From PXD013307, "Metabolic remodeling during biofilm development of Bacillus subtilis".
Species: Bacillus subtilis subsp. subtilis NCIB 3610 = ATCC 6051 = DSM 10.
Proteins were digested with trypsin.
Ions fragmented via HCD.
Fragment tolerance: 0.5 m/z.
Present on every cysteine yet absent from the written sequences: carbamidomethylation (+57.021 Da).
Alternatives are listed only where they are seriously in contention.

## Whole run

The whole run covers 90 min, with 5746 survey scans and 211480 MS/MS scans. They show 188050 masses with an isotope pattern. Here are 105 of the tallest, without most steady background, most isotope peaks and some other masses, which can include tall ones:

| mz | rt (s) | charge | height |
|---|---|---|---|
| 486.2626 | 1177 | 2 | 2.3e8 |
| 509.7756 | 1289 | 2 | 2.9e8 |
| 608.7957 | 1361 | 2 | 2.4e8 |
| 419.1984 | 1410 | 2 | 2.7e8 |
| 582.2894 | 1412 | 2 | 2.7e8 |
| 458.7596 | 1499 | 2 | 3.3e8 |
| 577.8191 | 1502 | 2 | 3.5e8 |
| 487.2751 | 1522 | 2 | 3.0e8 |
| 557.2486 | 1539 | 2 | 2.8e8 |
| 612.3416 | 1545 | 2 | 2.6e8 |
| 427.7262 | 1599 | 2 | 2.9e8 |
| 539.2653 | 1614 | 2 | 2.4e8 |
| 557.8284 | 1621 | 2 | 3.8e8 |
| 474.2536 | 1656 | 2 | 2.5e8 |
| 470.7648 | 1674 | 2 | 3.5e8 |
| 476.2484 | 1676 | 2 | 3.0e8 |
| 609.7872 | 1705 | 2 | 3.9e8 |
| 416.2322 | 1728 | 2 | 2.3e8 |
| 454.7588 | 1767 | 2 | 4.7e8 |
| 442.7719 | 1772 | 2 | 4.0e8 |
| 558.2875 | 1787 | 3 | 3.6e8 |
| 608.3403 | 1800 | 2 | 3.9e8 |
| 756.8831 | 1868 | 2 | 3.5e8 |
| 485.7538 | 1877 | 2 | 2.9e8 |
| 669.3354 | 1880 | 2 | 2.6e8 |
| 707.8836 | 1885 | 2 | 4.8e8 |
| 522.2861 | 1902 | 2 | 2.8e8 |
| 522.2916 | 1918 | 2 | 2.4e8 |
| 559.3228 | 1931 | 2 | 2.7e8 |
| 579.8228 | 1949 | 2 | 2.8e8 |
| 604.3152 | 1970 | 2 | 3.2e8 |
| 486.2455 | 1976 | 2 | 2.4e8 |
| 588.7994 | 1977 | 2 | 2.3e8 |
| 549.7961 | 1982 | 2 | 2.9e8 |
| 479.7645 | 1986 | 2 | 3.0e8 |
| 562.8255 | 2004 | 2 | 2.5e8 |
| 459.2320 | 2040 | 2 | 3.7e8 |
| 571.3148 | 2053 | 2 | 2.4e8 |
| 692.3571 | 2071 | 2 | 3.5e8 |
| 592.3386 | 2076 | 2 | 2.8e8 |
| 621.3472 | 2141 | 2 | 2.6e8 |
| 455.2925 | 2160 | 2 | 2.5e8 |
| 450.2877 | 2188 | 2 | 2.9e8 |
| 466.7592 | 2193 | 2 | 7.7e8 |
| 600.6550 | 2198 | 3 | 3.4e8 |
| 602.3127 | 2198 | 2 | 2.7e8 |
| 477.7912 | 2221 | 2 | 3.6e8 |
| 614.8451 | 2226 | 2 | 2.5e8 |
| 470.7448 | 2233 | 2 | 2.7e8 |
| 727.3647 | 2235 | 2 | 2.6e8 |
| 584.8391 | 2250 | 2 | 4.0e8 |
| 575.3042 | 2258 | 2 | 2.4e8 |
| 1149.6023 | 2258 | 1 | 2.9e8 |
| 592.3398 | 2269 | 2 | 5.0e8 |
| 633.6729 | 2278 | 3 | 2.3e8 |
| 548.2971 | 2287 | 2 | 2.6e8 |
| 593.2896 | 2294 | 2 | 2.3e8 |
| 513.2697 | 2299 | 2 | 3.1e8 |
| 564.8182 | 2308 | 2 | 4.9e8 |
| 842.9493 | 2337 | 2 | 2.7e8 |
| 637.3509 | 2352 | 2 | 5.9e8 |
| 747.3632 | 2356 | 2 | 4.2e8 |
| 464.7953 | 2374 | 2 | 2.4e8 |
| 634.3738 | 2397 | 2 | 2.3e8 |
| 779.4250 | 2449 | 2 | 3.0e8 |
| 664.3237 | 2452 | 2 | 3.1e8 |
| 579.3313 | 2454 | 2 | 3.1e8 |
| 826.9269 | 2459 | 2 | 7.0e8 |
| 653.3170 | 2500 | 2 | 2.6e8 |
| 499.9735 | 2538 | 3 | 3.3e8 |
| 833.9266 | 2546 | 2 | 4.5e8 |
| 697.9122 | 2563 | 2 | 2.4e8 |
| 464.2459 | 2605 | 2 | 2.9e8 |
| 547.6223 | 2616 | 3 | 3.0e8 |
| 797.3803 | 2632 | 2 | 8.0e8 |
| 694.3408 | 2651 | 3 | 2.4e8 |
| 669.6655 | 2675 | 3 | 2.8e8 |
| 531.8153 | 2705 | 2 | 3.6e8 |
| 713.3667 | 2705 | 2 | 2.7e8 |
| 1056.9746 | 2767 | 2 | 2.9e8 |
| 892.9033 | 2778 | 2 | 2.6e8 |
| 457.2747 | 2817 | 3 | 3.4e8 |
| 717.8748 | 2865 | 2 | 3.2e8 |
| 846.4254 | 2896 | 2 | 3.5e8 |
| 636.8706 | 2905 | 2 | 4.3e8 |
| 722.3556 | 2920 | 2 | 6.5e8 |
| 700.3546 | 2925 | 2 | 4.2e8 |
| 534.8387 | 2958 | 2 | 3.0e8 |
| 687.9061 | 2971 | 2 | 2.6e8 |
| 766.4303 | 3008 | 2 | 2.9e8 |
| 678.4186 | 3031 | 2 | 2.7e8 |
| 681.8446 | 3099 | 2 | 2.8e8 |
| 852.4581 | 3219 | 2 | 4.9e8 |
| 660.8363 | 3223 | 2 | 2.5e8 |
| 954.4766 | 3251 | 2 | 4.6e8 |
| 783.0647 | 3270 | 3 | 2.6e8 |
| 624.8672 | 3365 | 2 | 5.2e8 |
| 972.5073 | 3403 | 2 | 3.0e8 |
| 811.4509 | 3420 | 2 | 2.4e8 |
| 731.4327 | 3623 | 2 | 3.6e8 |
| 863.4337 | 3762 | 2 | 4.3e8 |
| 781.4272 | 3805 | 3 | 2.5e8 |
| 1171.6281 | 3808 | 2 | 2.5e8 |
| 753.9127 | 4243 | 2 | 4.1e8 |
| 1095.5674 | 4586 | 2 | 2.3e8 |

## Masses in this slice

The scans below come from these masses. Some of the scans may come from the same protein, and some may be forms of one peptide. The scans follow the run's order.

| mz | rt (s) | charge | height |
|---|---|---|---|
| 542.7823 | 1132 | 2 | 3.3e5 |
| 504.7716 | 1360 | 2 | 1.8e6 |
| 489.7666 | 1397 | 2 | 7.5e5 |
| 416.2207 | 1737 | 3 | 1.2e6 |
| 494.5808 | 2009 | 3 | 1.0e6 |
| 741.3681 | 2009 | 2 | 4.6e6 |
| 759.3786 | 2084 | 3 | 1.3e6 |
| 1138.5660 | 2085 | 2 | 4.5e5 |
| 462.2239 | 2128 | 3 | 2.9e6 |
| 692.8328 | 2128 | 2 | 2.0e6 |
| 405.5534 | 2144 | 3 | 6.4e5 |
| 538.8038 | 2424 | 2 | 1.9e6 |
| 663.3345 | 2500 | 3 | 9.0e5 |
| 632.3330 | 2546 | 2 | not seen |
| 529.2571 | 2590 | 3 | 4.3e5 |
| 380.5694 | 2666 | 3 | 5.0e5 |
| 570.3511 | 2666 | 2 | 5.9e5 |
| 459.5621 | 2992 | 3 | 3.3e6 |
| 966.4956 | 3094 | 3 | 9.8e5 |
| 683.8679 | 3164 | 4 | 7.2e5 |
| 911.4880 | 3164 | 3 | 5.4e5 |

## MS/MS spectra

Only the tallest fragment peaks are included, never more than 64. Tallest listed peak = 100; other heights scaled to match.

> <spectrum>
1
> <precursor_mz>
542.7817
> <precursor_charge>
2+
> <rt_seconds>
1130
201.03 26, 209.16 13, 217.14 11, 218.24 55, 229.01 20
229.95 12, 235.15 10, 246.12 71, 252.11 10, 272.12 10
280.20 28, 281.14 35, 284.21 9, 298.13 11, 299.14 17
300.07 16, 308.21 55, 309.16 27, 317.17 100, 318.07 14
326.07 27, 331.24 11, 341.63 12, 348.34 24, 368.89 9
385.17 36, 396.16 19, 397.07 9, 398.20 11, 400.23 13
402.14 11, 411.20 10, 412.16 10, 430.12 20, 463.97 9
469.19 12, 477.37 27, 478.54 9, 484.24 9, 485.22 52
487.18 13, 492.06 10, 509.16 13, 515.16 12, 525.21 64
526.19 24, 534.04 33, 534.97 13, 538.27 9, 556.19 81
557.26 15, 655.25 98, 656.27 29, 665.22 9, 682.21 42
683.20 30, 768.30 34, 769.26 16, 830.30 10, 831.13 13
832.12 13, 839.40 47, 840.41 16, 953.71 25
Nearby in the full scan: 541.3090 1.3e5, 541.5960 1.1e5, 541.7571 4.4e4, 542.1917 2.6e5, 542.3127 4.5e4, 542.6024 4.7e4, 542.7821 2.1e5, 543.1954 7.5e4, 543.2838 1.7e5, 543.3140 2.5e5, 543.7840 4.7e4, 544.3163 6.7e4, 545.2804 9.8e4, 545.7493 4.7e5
Marked peaks: y3 (348.34) | y4 (485.22) | y5 (556.19) | y6 (655.25) | y7 (768.30) | y7^2+ (385.17) | y8 (839.40) | y9^2+ (477.37) | b2 (246.12) | b3 (317.17) | b4 (430.12) | y2-NH3 (217.14) | y5-H2O (538.27) | b2-NH3 (229.01) | b3-H2O (299.14) | a2 (218.24) | a4 (402.14) | precursor-H2O^2+ (534.04) | y5 13C (557.26) | y6 13C (656.27) | y7 13C (769.26) | y8 13C (840.41)
Sequences that fit:
1. MNALVAHNSK	99%
Source protein: Uncharacterized methyltransferase YbaJ (ybaJ, P70976)

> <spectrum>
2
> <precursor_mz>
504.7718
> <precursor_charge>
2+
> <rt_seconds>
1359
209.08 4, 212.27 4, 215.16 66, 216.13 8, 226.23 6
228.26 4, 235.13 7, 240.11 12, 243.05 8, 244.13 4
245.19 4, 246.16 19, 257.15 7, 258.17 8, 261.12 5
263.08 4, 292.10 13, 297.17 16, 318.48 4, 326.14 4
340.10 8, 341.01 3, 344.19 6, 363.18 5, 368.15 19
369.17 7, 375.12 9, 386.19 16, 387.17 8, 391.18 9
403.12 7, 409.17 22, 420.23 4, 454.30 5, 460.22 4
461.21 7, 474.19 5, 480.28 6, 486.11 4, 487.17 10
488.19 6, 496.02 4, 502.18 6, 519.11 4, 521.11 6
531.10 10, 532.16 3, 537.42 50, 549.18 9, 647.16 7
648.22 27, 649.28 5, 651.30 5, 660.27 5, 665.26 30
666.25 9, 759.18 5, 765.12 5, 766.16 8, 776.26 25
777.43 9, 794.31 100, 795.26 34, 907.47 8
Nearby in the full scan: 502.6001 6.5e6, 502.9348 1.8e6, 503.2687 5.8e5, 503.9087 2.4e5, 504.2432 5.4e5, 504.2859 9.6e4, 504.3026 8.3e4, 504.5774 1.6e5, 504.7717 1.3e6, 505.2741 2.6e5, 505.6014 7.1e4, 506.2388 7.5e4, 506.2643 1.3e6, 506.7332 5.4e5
Marked peaks: y2 (246.16) | y3 (409.17) | y4 (480.28) | y5 (537.42) | y6 (665.26) | y7 (794.31) | y8 (907.47) | b2 (215.16) | b3 (344.19) | y3-H2O (391.18) | y6-NH3 (648.22) | y7-H2O (776.26) | b3-H2O (326.14) | y6-NH3 13C (649.28) | y6 13C (666.25) | y7-H2O 13C (777.43) | y7 13C (795.26)
Sequences that fit:
1. TLEQGAYVK	99%
Source protein: UDP-N-acetylmuramoylalanine--D-glutamate ligase (murD, Q03522)

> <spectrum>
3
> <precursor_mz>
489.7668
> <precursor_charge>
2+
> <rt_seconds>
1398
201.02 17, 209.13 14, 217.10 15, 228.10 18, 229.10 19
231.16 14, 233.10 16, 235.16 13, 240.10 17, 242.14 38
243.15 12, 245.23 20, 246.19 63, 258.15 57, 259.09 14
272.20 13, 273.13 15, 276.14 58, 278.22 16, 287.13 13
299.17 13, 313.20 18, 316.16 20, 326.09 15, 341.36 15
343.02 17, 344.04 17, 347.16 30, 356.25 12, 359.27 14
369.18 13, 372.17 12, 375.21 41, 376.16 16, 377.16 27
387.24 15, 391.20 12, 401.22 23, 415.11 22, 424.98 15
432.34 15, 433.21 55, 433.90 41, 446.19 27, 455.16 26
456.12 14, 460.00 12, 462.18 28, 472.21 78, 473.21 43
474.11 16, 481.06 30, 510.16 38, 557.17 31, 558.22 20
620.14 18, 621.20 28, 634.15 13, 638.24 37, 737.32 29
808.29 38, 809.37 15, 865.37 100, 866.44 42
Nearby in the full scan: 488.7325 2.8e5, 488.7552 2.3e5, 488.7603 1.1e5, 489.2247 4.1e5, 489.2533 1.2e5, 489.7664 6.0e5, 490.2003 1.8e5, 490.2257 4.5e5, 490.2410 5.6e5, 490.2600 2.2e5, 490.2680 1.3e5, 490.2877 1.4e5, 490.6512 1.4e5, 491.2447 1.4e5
Marked peaks: y2 (276.14) | y3 (347.16) | y4 (510.16) | y5 (638.24) | y6 (737.32) | y6^2+ (369.18) | y7 (808.29) | y8 (865.37) | y8^2+ (433.21) | b3 (242.14) | y5-NH3 (621.20) | precursor-H2O^2+ (481.06) | y7 13C (809.37) | y8 13C (866.44)
Sequences that fit:
1. LGAVQYAEK	99%
Source protein: Uncharacterized protein YhbB (yhbB, O31589)

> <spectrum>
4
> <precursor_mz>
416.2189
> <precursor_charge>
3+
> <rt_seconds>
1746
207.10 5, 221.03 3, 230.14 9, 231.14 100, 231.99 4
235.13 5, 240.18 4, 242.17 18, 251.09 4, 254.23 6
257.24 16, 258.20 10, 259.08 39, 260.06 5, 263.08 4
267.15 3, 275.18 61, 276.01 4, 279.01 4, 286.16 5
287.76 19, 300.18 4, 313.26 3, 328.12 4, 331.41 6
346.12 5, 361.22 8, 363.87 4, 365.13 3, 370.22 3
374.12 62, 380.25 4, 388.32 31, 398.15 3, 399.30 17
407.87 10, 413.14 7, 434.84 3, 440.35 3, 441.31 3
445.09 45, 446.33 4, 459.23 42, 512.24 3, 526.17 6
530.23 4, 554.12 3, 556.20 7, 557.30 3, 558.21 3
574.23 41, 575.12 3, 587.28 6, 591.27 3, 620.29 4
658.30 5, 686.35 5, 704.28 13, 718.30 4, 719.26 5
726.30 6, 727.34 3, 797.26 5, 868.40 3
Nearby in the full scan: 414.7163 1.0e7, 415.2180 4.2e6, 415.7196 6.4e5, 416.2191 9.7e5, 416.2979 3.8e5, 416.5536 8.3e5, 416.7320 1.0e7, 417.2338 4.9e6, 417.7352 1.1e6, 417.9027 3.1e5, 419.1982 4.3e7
Marked peaks: y3 (413.14) | y4 (526.17) | y6 (726.30) | y7 (797.26) | y7^2+ (399.30) | y8 (868.40) | y2-NH3 (259.08) | y6 13C (727.34)
Sequences that fit:
1. SGYAAASILHEK	90%
Source protein: UDP-N-acetylmuramoylalanine--D-glutamate ligase (murD, Q03522)

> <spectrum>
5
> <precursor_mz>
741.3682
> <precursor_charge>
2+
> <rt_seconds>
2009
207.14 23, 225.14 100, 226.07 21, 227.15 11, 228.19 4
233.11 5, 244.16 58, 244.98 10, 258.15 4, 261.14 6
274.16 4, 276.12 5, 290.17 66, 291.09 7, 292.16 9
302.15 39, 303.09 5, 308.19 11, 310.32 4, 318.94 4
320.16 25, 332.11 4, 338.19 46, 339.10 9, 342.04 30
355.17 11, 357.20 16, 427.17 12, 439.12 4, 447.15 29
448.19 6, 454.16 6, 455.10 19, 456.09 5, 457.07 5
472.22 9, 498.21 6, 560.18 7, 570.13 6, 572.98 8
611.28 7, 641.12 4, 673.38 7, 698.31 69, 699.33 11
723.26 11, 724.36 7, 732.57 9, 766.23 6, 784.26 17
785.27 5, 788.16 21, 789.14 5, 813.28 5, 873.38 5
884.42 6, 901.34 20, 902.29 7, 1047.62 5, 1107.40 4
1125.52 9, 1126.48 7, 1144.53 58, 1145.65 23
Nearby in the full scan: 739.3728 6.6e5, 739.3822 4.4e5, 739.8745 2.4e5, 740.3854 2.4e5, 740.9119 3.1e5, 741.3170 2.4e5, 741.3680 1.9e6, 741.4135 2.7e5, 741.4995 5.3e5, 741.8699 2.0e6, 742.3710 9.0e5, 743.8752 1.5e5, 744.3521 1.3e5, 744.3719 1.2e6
Marked peaks: y2 (244.16) | y3 (357.20) | y4 (472.22) | y6 (698.31) | y8 (884.42) | y9 (1047.62) | y10 (1144.53) | b2 (225.14) | b3 (338.19) | b7 (784.26) | b10 (1125.52) | y4-H2O (454.16) | b2-H2O (207.14) | b3-H2O (320.16) | b10-H2O (1107.40) | precursor-H2O^2+ (732.57) | y6 13C (699.33) | b7 13C (785.27) | y10 13C (1145.65)
Sequences that fit:
1. HSIPYADPEDLPK	99%
Source protein: Uncharacterized methyltransferase YbaJ (ybaJ, P70976)

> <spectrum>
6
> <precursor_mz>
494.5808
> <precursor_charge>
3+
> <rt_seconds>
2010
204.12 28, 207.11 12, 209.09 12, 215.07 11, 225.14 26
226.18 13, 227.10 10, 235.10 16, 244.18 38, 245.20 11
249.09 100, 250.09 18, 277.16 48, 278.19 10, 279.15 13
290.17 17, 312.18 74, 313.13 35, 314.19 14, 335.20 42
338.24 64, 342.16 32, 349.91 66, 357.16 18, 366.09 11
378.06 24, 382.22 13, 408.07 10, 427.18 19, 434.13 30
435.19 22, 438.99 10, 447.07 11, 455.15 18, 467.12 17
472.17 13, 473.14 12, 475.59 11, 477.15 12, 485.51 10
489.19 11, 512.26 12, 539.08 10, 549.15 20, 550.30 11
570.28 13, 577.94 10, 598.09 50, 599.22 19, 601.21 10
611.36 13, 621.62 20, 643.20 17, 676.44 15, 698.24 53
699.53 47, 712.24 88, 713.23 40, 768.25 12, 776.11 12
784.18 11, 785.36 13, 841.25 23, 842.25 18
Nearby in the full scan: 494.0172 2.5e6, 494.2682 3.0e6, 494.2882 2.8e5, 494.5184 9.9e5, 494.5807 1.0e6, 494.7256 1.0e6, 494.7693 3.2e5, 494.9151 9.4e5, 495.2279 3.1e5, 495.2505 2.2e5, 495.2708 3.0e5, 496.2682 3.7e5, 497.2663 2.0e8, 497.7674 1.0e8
The same neutral mass as scan 5, at another charge and at about the same time. Shared peaks include scan 5's b2, b3, y2, y3, y4 and y6.
Marked peaks: y2 (244.18) | y3 (357.16) | y4 (472.17) | y5 (601.21) | y6 (698.24) | y6^2+ (349.91) | b2 (225.14) | b3 (338.24) | b5 (598.09) | b6^2+ (335.20) | b2-H2O (207.11) | b5 13C (599.22)
Sequences that fit:
1. HSIPYADPEDLPK	99%
Source protein: Uncharacterized methyltransferase YbaJ (ybaJ, P70976)

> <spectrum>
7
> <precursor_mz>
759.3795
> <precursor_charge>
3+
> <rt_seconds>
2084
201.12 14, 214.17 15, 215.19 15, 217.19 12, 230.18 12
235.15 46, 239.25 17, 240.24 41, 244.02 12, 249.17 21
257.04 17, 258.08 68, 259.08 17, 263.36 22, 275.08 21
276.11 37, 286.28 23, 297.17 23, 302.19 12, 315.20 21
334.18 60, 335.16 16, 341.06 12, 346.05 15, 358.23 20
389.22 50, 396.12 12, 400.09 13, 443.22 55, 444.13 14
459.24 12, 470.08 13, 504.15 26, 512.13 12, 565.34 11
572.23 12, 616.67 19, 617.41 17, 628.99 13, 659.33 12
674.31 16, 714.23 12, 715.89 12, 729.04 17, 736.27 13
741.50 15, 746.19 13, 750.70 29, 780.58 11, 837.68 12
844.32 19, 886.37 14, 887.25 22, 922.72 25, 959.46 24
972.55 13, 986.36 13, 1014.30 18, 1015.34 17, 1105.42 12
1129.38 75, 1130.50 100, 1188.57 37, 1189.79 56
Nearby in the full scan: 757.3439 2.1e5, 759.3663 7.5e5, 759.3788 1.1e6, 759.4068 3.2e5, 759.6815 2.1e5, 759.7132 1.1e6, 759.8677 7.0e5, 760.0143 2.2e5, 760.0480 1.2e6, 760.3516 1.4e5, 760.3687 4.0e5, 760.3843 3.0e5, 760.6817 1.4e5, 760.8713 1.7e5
Marked peaks: y2 (275.08) | y3 (346.05) | y4 (443.22) | y5 (572.23) | y10 (1188.57) | y13^2+ (780.58) | y14^2+ (837.68) | y16^2+ (922.72) | b3 (334.18) | b5 (504.15) | y2-NH3 (258.08) | y4 13C (444.13)
Sequences that fit:
1. GIYVAVNDQKPFEENEPAQK	99%
Source protein: UDP-N-acetylmuramoylalanine--D-glutamate ligase (murD, Q03522)

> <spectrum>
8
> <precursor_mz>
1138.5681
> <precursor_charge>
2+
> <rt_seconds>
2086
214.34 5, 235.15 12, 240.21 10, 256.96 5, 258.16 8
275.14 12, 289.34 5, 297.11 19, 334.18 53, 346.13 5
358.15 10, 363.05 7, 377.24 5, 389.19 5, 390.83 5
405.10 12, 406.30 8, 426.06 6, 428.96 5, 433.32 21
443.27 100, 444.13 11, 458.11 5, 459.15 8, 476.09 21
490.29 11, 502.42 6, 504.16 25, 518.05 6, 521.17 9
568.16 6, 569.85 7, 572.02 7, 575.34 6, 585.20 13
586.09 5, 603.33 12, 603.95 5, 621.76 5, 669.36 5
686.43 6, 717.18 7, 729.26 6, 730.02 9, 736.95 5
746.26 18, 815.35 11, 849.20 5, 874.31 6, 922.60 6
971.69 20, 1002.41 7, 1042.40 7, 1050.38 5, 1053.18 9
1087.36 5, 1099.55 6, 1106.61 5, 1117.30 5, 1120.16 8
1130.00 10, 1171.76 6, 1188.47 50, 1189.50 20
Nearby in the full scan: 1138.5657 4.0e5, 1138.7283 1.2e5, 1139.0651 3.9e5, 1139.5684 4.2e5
Same neutral mass as scan 7, in a different charge state and at about the same time. Recurring here: scan 7's b3, b5, y2, y3, y4, y10 and y16^2+.
Marked peaks: y2 (275.14) | y3 (346.13) | y4 (443.27) | y6 (686.43) | y10 (1188.47) | y16^2+ (922.60) | b3 (334.18) | b4 (433.32) | b5 (504.16) | b6 (603.33) | y2-NH3 (258.16) | y6-NH3 (669.36) | a6 (575.34) | y7 or b8-NH3 (815.35) | y4 13C (444.13) | y10 13C (1189.50)
Sequences that fit:
1. GIYVAVNDQKPFEENEPAQK	99%
Source protein: UDP-N-acetylmuramoylalanine--D-glutamate ligase (murD, Q03522)

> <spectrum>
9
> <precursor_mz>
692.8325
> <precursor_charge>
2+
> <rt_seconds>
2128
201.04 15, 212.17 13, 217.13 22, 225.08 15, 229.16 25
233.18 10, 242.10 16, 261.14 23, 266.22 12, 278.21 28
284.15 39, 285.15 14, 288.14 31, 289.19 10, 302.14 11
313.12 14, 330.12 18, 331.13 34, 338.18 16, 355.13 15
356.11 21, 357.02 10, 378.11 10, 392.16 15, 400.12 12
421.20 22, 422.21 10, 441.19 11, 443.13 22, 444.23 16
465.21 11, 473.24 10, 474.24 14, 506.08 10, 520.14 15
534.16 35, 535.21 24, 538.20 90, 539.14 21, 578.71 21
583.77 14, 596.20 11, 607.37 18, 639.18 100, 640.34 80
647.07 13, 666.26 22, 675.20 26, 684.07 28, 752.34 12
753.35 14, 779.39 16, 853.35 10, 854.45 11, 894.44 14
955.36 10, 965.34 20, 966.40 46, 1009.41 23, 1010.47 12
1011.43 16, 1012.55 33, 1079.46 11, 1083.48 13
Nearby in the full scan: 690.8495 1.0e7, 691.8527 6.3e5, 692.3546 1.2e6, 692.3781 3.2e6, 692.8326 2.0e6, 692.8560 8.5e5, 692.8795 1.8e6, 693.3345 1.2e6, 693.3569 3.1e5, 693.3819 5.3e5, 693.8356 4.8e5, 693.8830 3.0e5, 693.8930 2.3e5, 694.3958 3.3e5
Marked peaks: y2 (278.21) | y3 (441.19) | y4 (538.20) | y5 (666.26) | y6 (779.39) | y7 (894.44) | y8 (1009.41) | y9^2+ (578.71) | y10^2+ (607.37) | b3 (229.16) | a3 (201.04) | a10 (1079.46) | y4 13C (539.14) | y8 13C (1010.47)
Sequences that fit:
1. GNGFDDLKPYMK	99%
Source protein: UDP-N-acetylmuramoylalanine--D-glutamate ligase (murD, Q03522)

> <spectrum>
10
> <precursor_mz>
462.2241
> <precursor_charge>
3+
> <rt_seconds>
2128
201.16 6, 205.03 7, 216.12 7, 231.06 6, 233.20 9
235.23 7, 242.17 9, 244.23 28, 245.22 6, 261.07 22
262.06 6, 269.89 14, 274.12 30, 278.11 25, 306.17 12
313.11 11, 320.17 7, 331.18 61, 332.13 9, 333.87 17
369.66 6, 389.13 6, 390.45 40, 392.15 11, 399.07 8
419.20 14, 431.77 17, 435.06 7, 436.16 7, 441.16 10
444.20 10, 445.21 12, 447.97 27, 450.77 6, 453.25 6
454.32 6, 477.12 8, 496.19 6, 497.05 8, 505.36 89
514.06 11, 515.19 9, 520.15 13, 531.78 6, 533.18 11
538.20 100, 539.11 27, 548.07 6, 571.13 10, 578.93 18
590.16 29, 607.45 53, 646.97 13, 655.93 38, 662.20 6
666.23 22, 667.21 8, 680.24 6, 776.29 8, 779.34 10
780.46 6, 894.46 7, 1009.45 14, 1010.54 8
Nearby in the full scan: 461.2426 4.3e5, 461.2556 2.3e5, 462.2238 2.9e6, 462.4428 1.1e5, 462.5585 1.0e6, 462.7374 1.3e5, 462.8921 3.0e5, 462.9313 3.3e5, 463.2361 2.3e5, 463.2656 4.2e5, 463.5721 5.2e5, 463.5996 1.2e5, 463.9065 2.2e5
The same neutral mass as scan 9, in a different charge state and at about the same time. Recurring here: scan 9's y3, y4, y5, y6, y7, y8, y9^2+ and y10^2+.
Marked peaks: y2 (278.11) | y3 (441.16) | y4 (538.20) | y5 (666.23) | y5^2+ (333.87) | y6 (779.34) | y6^2+ (390.45) | y7 (894.46) | y7^2+ (447.97) | y8 (1009.45) | y8^2+ (505.36) | y9^2+ (578.93) | y10^2+ (607.45) | y4-H2O (520.15) | a3 (201.16) | y4 13C (539.11) | y5 13C (667.21) | y6 13C (780.46) | y8 13C (1010.54)
Sequences that fit:
1. GNGFDDLKPYMK	99%
Source protein: UDP-N-acetylmuramoylalanine--D-glutamate ligase (murD, Q03522)

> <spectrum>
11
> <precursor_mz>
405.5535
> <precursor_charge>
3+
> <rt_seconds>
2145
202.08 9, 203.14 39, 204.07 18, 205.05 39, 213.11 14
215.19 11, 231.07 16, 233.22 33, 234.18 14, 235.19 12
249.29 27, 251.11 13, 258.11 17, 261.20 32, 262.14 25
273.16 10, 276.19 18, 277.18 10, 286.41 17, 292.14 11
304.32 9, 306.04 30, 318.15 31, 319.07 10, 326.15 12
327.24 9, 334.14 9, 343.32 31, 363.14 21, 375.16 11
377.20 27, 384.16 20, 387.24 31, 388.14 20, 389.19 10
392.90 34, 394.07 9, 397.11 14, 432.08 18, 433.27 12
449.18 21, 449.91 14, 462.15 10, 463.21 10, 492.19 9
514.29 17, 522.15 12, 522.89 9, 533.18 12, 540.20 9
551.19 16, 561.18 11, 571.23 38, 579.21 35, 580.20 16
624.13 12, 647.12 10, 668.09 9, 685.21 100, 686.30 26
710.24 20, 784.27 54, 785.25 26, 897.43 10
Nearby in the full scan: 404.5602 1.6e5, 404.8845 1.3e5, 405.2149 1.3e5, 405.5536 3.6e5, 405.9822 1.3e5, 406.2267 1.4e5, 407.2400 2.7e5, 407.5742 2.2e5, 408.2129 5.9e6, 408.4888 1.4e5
Marked peaks: y2 (306.04) | y3 (377.20) | y5 (571.23) | y6 (685.21) | y6^2+ (343.32) | y7 (784.27) | y7^2+ (392.90) | y8 (897.43) | y8^2+ (449.18) | y9^2+ (522.89) | y10^2+ (551.19) | b3 (318.15) | y6 13C (686.30) | y7 13C (785.25)
Sequences that fit:
1. LGFLVNGHAMR	99%
Source protein: Uncharacterized protein YhbB (yhbB, O31589)

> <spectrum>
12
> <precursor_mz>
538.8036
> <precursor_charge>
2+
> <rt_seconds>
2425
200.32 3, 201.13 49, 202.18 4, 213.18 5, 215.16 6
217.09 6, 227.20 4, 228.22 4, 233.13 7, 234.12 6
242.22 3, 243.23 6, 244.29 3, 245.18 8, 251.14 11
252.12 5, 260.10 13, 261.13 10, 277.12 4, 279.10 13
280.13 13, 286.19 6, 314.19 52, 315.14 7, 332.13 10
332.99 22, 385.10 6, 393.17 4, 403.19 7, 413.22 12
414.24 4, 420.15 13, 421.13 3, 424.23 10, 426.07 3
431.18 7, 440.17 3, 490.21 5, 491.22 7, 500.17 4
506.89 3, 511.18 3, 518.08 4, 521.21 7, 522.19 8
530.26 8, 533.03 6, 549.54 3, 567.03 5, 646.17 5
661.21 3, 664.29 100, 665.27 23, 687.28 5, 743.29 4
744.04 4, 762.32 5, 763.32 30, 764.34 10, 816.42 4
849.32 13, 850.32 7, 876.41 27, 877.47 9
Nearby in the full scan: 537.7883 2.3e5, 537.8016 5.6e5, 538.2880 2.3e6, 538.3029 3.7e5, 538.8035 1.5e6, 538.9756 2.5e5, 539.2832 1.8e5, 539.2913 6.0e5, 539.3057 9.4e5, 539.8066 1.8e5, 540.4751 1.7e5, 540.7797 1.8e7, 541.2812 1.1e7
Marked peaks: y4 (420.15) | y6 (664.29) | y7 (763.32) | y8 (876.41) | b2 (201.13) | b3 (314.19) | b4 (413.22) | y2-NH3 (217.09) | y4-NH3 (403.19) | a3 (286.19) | a4 (385.10) | y3 or y6^2+ (332.99) | b4 13C (414.24) | y4 13C (421.13) | y6 13C (665.27) | y7 13C (764.34) | y8 13C (877.47)
Sequences that fit:
1. AEIVPFSVSK	99%
Source protein: UDP-N-acetylmuramoylalanine--D-glutamate ligase (murD, Q03522)

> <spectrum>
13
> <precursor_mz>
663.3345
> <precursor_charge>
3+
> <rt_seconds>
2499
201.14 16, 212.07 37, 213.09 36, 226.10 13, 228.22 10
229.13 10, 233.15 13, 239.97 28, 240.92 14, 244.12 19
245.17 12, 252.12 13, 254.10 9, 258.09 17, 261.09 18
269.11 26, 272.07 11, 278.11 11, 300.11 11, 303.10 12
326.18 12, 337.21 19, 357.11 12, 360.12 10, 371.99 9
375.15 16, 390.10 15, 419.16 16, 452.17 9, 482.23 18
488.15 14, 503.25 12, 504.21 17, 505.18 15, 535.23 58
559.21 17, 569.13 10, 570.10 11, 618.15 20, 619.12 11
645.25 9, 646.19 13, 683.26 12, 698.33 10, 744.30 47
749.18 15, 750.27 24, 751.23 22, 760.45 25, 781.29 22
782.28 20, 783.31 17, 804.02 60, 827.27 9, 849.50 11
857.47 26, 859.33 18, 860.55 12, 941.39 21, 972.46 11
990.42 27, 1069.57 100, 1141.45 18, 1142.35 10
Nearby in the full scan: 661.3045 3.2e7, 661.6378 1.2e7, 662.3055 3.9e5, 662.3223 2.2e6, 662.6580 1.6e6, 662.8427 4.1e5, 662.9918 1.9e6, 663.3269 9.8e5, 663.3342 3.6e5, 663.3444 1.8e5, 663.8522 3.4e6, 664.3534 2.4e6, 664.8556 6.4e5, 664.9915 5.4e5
Marked peaks: y2 (303.10) | y4 (503.25) | y6 (760.45) | y7 (859.33) | y8 (990.42) | y13^2+ (804.02) | b2 (212.07) | b3 (269.11) | b3-NH3 or y4^2+ (252.12)
Sequences that fit:
1. NPGIPYENIMVQEAEKR	99%
Source protein: UDP-N-acetylmuramoylalanine--D-glutamate ligase (murD, Q03522)

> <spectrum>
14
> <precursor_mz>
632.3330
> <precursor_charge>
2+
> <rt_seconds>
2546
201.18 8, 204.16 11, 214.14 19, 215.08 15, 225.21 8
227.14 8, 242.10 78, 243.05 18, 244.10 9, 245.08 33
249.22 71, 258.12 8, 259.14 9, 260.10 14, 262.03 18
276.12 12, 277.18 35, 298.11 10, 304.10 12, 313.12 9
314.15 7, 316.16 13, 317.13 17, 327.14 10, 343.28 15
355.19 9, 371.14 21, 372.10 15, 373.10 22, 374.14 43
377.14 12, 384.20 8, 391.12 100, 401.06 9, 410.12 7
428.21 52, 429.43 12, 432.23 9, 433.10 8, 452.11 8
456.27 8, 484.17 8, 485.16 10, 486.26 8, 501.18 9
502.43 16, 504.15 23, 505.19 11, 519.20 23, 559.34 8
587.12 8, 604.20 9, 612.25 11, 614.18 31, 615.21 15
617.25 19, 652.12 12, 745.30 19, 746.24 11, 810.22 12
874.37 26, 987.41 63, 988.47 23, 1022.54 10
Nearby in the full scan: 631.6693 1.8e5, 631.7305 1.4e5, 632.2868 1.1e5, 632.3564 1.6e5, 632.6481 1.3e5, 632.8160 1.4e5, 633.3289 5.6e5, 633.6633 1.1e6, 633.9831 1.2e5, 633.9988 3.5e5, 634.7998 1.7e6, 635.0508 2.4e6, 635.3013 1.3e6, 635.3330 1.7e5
Marked peaks: y2 (304.10) | y3 (433.10) | y4 (504.15) | y5 (617.25) | y6 (745.30) | y7 (874.37) | y8 (987.41) | b2 (277.18) | b4 (519.20) | b2-H2O (259.14) | b4-H2O (501.18) | a2 (249.22) | y6^2+ or b3-NH3 (373.10) | y6 13C (746.24) | y8 13C (988.47)
Sequences that fit:
1. YILEQLAEER	99%
Source protein: Uncharacterized protein YhbB (yhbB, O31589)

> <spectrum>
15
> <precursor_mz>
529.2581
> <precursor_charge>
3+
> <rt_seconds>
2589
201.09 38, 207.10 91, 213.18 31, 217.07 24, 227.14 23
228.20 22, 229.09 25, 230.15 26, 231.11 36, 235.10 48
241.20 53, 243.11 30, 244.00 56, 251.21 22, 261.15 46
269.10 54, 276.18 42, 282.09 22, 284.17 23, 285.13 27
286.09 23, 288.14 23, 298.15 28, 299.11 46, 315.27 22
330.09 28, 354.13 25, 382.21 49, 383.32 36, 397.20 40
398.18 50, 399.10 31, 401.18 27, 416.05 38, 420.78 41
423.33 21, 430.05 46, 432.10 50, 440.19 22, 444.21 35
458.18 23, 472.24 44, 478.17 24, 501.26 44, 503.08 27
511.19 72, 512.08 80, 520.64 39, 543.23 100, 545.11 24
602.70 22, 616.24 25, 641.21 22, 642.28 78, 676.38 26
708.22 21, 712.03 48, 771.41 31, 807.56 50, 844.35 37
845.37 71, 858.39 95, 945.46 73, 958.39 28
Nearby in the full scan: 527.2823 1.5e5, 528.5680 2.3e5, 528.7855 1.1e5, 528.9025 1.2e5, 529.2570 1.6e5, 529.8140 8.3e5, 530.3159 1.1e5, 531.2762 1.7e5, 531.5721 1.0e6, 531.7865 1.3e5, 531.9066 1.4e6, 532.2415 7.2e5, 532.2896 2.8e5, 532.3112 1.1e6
Marked peaks: y2 (276.18) | y4 (478.17) | y6 (708.22) | y7 (807.56) | y10^2+ (602.70) | y11^2+ (676.38) | y12^2+ (712.03) | b2 (235.10) | b3 (382.21) | b7^2+ (440.19) | b2-H2O (217.07) | a2 (207.10) | a3 (354.13)
Sequences that fit:
1. YAFFHIVDDTTKE	95%
Source protein: Uncharacterized protein YhbB (yhbB, O31589)

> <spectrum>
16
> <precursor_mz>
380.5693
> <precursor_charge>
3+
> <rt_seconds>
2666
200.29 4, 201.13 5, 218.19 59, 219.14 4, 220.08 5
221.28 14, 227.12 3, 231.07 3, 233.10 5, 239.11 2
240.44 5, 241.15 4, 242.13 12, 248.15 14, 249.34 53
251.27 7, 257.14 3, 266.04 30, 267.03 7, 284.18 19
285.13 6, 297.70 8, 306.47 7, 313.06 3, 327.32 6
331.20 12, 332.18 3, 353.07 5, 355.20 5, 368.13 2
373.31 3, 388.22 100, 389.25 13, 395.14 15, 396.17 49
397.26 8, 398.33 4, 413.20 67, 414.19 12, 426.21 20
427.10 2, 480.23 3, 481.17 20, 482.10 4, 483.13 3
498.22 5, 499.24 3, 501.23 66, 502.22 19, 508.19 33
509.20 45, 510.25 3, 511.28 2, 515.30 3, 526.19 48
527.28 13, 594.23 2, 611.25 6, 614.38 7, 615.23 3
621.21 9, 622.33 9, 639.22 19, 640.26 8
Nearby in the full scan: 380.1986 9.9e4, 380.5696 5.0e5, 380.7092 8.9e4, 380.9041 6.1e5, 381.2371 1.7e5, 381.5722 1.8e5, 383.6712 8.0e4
Marked peaks: y2 (218.19) | y3 (331.20) | y4 (388.22) | y5 (501.23) | y6 (614.38) | b2 (266.04) | b3 (413.20) | b4 (526.19) | b5 (639.22) | b2-H2O (248.15) | b3-H2O (395.14) | b4-H2O (508.19) | b4-NH3 (509.20) | b7-H2O^2+ or b3-NH3 (396.17) | y4 13C (389.25) | b3 13C (414.19) | y5 13C (502.22) | b4-NH3 13C (510.25) | b4 13C (527.28) | y6 13C (615.23) | b5 13C (640.26)
Sequences that fit:
1. QHFLILGLAK	99%
Source protein: UDP-N-acetylmuramoylalanine--D-glutamate ligase (murD, Q03522)

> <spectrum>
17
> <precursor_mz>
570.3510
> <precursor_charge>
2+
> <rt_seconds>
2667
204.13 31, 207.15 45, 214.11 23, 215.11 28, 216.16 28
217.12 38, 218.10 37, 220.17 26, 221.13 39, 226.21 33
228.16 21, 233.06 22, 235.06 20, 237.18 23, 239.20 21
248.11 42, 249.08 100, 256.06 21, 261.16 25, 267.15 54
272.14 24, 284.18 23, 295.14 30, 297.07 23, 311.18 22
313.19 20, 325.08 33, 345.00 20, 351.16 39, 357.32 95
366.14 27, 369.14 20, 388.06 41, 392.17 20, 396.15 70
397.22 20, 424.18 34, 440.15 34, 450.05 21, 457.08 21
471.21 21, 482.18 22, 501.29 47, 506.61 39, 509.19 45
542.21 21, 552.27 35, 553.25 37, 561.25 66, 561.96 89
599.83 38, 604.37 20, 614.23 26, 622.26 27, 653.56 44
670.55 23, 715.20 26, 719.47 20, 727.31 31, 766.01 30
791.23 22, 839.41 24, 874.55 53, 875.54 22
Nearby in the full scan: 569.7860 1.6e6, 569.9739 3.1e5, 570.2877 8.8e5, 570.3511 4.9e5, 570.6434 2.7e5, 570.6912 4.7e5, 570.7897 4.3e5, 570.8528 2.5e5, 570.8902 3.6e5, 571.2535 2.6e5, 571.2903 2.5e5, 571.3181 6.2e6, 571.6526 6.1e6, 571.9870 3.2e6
Same neutral mass as scan 16, in a different charge state and at about the same time. Shared peaks include scan 16's y4, y5 and y6.
Marked peaks: y4 (388.06) | y5 (501.29) | y6 (614.23) | y7 (727.31) | y8 (874.55) | y9^2+ (506.61) | y3-H2O (313.19) | b2-H2O (248.11) | b2-NH3 (249.08) | b4-NH3 (509.19) | b5-NH3 (622.26) | precursor-H2O^2+ (561.25) | y8 13C (875.54)
Sequences that fit:
1. QHFLILGLAK	99%
Source protein: UDP-N-acetylmuramoylalanine--D-glutamate ligase (murD, Q03522)

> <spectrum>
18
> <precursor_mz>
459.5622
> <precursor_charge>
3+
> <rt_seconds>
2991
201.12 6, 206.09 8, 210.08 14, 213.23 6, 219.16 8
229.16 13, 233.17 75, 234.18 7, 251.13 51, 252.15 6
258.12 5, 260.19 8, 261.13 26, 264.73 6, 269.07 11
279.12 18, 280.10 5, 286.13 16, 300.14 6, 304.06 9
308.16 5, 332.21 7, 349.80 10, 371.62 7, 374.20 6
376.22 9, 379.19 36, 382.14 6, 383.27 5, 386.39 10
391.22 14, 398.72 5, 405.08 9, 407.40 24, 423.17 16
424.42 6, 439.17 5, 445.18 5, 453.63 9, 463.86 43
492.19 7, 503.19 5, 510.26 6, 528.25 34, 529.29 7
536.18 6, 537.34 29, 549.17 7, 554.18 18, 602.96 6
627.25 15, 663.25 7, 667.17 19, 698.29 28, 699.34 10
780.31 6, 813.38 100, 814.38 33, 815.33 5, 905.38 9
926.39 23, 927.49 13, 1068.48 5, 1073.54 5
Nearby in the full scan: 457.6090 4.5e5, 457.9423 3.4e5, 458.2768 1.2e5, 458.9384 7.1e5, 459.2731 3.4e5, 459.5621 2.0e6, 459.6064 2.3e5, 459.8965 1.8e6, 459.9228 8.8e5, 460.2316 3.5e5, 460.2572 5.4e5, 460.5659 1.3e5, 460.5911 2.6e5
Marked peaks: y2 (260.19) | y3 (391.22) | y4 (528.25) | y4^2+ (264.73) | y5 (627.25) | y6 (698.29) | y6^2+ (349.80) | y7 (813.38) | y7^2+ (407.40) | y8 (926.39) | y8^2+ (463.86) | y9 (1073.54) | y9^2+ (537.34) | y10^2+ (602.96) | b3 (304.06) | y3-NH3 (374.20) | y4-H2O (510.26) | a5 (536.18) | precursor-H2O^3+ (453.63) | y4 13C (529.29) | y6 13C (699.34) | y7 13C (814.38) | y8 13C (927.49)
Sequences that fit:
1. GDMFIDAVHMLK	99%
Source protein: UDP-N-acetylmuramoylalanine--D-glutamate ligase (murD, Q03522)

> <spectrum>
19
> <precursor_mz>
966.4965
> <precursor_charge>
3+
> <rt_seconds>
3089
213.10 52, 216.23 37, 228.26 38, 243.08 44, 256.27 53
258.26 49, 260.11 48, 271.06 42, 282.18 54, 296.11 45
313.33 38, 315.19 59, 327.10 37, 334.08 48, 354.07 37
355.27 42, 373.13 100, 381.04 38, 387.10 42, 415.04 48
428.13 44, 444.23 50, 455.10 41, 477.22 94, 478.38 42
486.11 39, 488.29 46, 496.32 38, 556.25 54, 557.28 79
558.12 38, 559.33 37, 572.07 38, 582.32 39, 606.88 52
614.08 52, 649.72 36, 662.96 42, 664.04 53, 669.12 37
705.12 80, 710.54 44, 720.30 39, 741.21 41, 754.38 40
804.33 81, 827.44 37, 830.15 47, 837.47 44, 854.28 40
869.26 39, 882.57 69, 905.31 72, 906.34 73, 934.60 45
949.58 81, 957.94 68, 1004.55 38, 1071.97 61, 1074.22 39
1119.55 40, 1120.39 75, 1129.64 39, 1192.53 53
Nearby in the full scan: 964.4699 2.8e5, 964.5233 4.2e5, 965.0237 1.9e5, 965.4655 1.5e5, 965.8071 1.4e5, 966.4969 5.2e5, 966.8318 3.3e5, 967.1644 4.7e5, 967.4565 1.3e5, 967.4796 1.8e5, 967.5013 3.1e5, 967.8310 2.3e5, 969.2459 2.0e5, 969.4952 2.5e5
Marked peaks: y4 (477.22) | y7 (804.33) | y8 (905.31) | y9 (1004.55) | y10 (1119.55) | b2 (213.10) | b3 (373.13) | b5 (557.28) | b5 13C (558.12)
Sequences that fit:
1. VLCLASGGGQQGPVLAAAGADVTVLDNSEK	90%
Source protein: Uncharacterized methyltransferase YbaJ (ybaJ, P70976)

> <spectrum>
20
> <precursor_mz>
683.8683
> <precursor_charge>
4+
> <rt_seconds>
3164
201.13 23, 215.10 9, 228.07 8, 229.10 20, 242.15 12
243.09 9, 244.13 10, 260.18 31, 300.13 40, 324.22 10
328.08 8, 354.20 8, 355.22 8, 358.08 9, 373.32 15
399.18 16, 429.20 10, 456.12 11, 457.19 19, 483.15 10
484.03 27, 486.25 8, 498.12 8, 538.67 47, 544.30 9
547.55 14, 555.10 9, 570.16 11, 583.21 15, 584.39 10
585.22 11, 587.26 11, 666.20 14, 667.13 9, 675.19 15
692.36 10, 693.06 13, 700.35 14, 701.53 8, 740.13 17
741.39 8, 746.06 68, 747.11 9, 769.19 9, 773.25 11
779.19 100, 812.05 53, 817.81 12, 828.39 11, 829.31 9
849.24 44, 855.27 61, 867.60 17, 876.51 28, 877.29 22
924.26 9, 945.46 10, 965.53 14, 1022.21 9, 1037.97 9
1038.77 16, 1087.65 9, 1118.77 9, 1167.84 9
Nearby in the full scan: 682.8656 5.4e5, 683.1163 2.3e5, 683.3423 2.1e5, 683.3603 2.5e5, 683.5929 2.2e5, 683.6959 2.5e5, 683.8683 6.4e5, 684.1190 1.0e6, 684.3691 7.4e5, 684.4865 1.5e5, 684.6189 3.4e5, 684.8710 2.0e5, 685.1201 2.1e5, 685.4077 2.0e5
Marked peaks: y2 (260.18) | y3 (373.32) | y4 (486.25) | y5 (587.26) | y6 (700.35) | y8 (965.53) | y9^2+ (547.55) | y15^2+ (876.51) | y16^2+ (945.46) | y18^2+ (1037.97) | y19^3+ (746.06) | y20^2+ (1167.84) | y21^3+ (812.05) | b3 (300.13) | b4 (399.18) | y2-H2O (242.15) | y7 or y14^2+ (828.39) | y6 13C (701.53)
Sequences that fit:
1. GIEVVCGEHPVSLFDQHQITILIK	99%
Source protein: UDP-N-acetylmuramoylalanine--D-glutamate ligase (murD, Q03522)

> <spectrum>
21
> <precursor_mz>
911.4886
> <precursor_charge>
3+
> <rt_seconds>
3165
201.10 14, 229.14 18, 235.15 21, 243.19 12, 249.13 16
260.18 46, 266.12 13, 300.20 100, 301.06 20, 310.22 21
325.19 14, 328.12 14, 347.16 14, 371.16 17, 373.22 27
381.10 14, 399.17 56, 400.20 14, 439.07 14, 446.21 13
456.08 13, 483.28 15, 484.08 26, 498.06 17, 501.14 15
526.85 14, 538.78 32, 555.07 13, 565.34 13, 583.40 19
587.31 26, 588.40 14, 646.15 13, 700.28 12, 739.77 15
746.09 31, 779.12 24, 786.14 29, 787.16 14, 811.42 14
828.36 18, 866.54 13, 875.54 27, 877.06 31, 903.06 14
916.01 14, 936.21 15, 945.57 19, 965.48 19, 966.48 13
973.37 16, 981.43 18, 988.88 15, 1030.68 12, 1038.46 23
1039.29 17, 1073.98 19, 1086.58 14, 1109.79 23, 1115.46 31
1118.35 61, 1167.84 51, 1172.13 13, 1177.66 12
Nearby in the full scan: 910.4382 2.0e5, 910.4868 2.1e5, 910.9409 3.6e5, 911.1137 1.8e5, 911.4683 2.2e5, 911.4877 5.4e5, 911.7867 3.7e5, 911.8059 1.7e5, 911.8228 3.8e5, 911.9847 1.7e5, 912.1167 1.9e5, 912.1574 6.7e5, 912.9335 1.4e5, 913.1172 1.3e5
Same neutral mass as scan 20, at another charge and at about the same time. The peaks in common include scan 20's b3, b4, y2, y3, y5, y8, y19^3+ and y20^2+.
Marked peaks: y2 (260.18) | y3 (373.22) | y5 (587.31) | y8 (965.48) | y8^2+ (483.28) | y19^2+ (1118.35) | y19^3+ (746.09) | y20^2+ (1167.84) | b3 (300.20) | b4 (399.17) | b9 (981.43) | b11 (1177.66) | b19^2+ (1073.98) | b16-H2O^2+ (875.54) | a4 (371.16) | b20-H2O^2+ or b20-NH3^2+ (1115.46) | b4 13C (400.20) | y8 13C (966.48)
Sequences that fit:
1. GIEVVCGEHPVSLFDQHQITILIK	99%
Source protein: UDP-N-acetylmuramoylalanine--D-glutamate ligase (murD, Q03522)

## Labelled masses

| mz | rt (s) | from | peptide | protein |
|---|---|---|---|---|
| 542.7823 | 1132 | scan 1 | MNALVAHNSK | ybaJ |
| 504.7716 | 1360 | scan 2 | TLEQGAYVK | murD |
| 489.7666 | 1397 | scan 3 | LGAVQYAEK | yhbB |
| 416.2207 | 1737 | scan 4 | SGYAAASILHEK | murD |
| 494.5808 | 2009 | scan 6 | HSIPYADPEDLPK | ybaJ |
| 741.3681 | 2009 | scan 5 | HSIPYADPEDLPK | ybaJ |
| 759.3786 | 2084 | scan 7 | GIYVAVNDQKPFEENEPAQK | murD |
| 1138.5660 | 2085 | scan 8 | GIYVAVNDQKPFEENEPAQK | murD |
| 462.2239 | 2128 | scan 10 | GNGFDDLKPYMK | murD |
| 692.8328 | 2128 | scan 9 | GNGFDDLKPYMK | murD |
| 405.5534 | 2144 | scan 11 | LGFLVNGHAMR | yhbB |
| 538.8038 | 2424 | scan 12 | AEIVPFSVSK | murD |
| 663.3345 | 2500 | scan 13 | NPGIPYENIMVQEAEKR | murD |
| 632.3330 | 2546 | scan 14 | YILEQLAEER | yhbB |
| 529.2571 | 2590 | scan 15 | YAFFHIVDDTTKE | yhbB |
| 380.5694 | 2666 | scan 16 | QHFLILGLAK | murD |
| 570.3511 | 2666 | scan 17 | QHFLILGLAK | murD |
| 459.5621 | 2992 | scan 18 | GDMFIDAVHMLK | murD |
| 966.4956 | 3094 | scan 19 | VLCLASGGGQQGPVLAAAGADVTVLDNSEK | ybaJ |
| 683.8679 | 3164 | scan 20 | GIEVVCGEHPVSLFDQHQITILIK | murD |
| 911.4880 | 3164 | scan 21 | GIEVVCGEHPVSLFDQHQITILIK | murD |

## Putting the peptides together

- Scans 1, 5, 6 and 19: 3 peptides of Uncharacterized methyltransferase YbaJ (ybaJ, P70976). These scans cover residues 1-10, 62-91 and 183-195 of its 255 residues.
- Scans 2, 4, 7, 8, 9, 10, 12, 13, 16, 17, 18, 20 and 21: 9 peptides of UDP-N-acetylmuramoylalanine--D-glutamate ligase (murD, Q03522). These scans cover residues 10-51, 56-96, 239-257, 360-371 and 440-451 of its 451 residues.
- Scans 3, 11, 14 and 15: 4 peptides of Uncharacterized protein YhbB (yhbB, O31589). These scans cover residues 9-29, 152-160 and 299-311 of its 311 residues.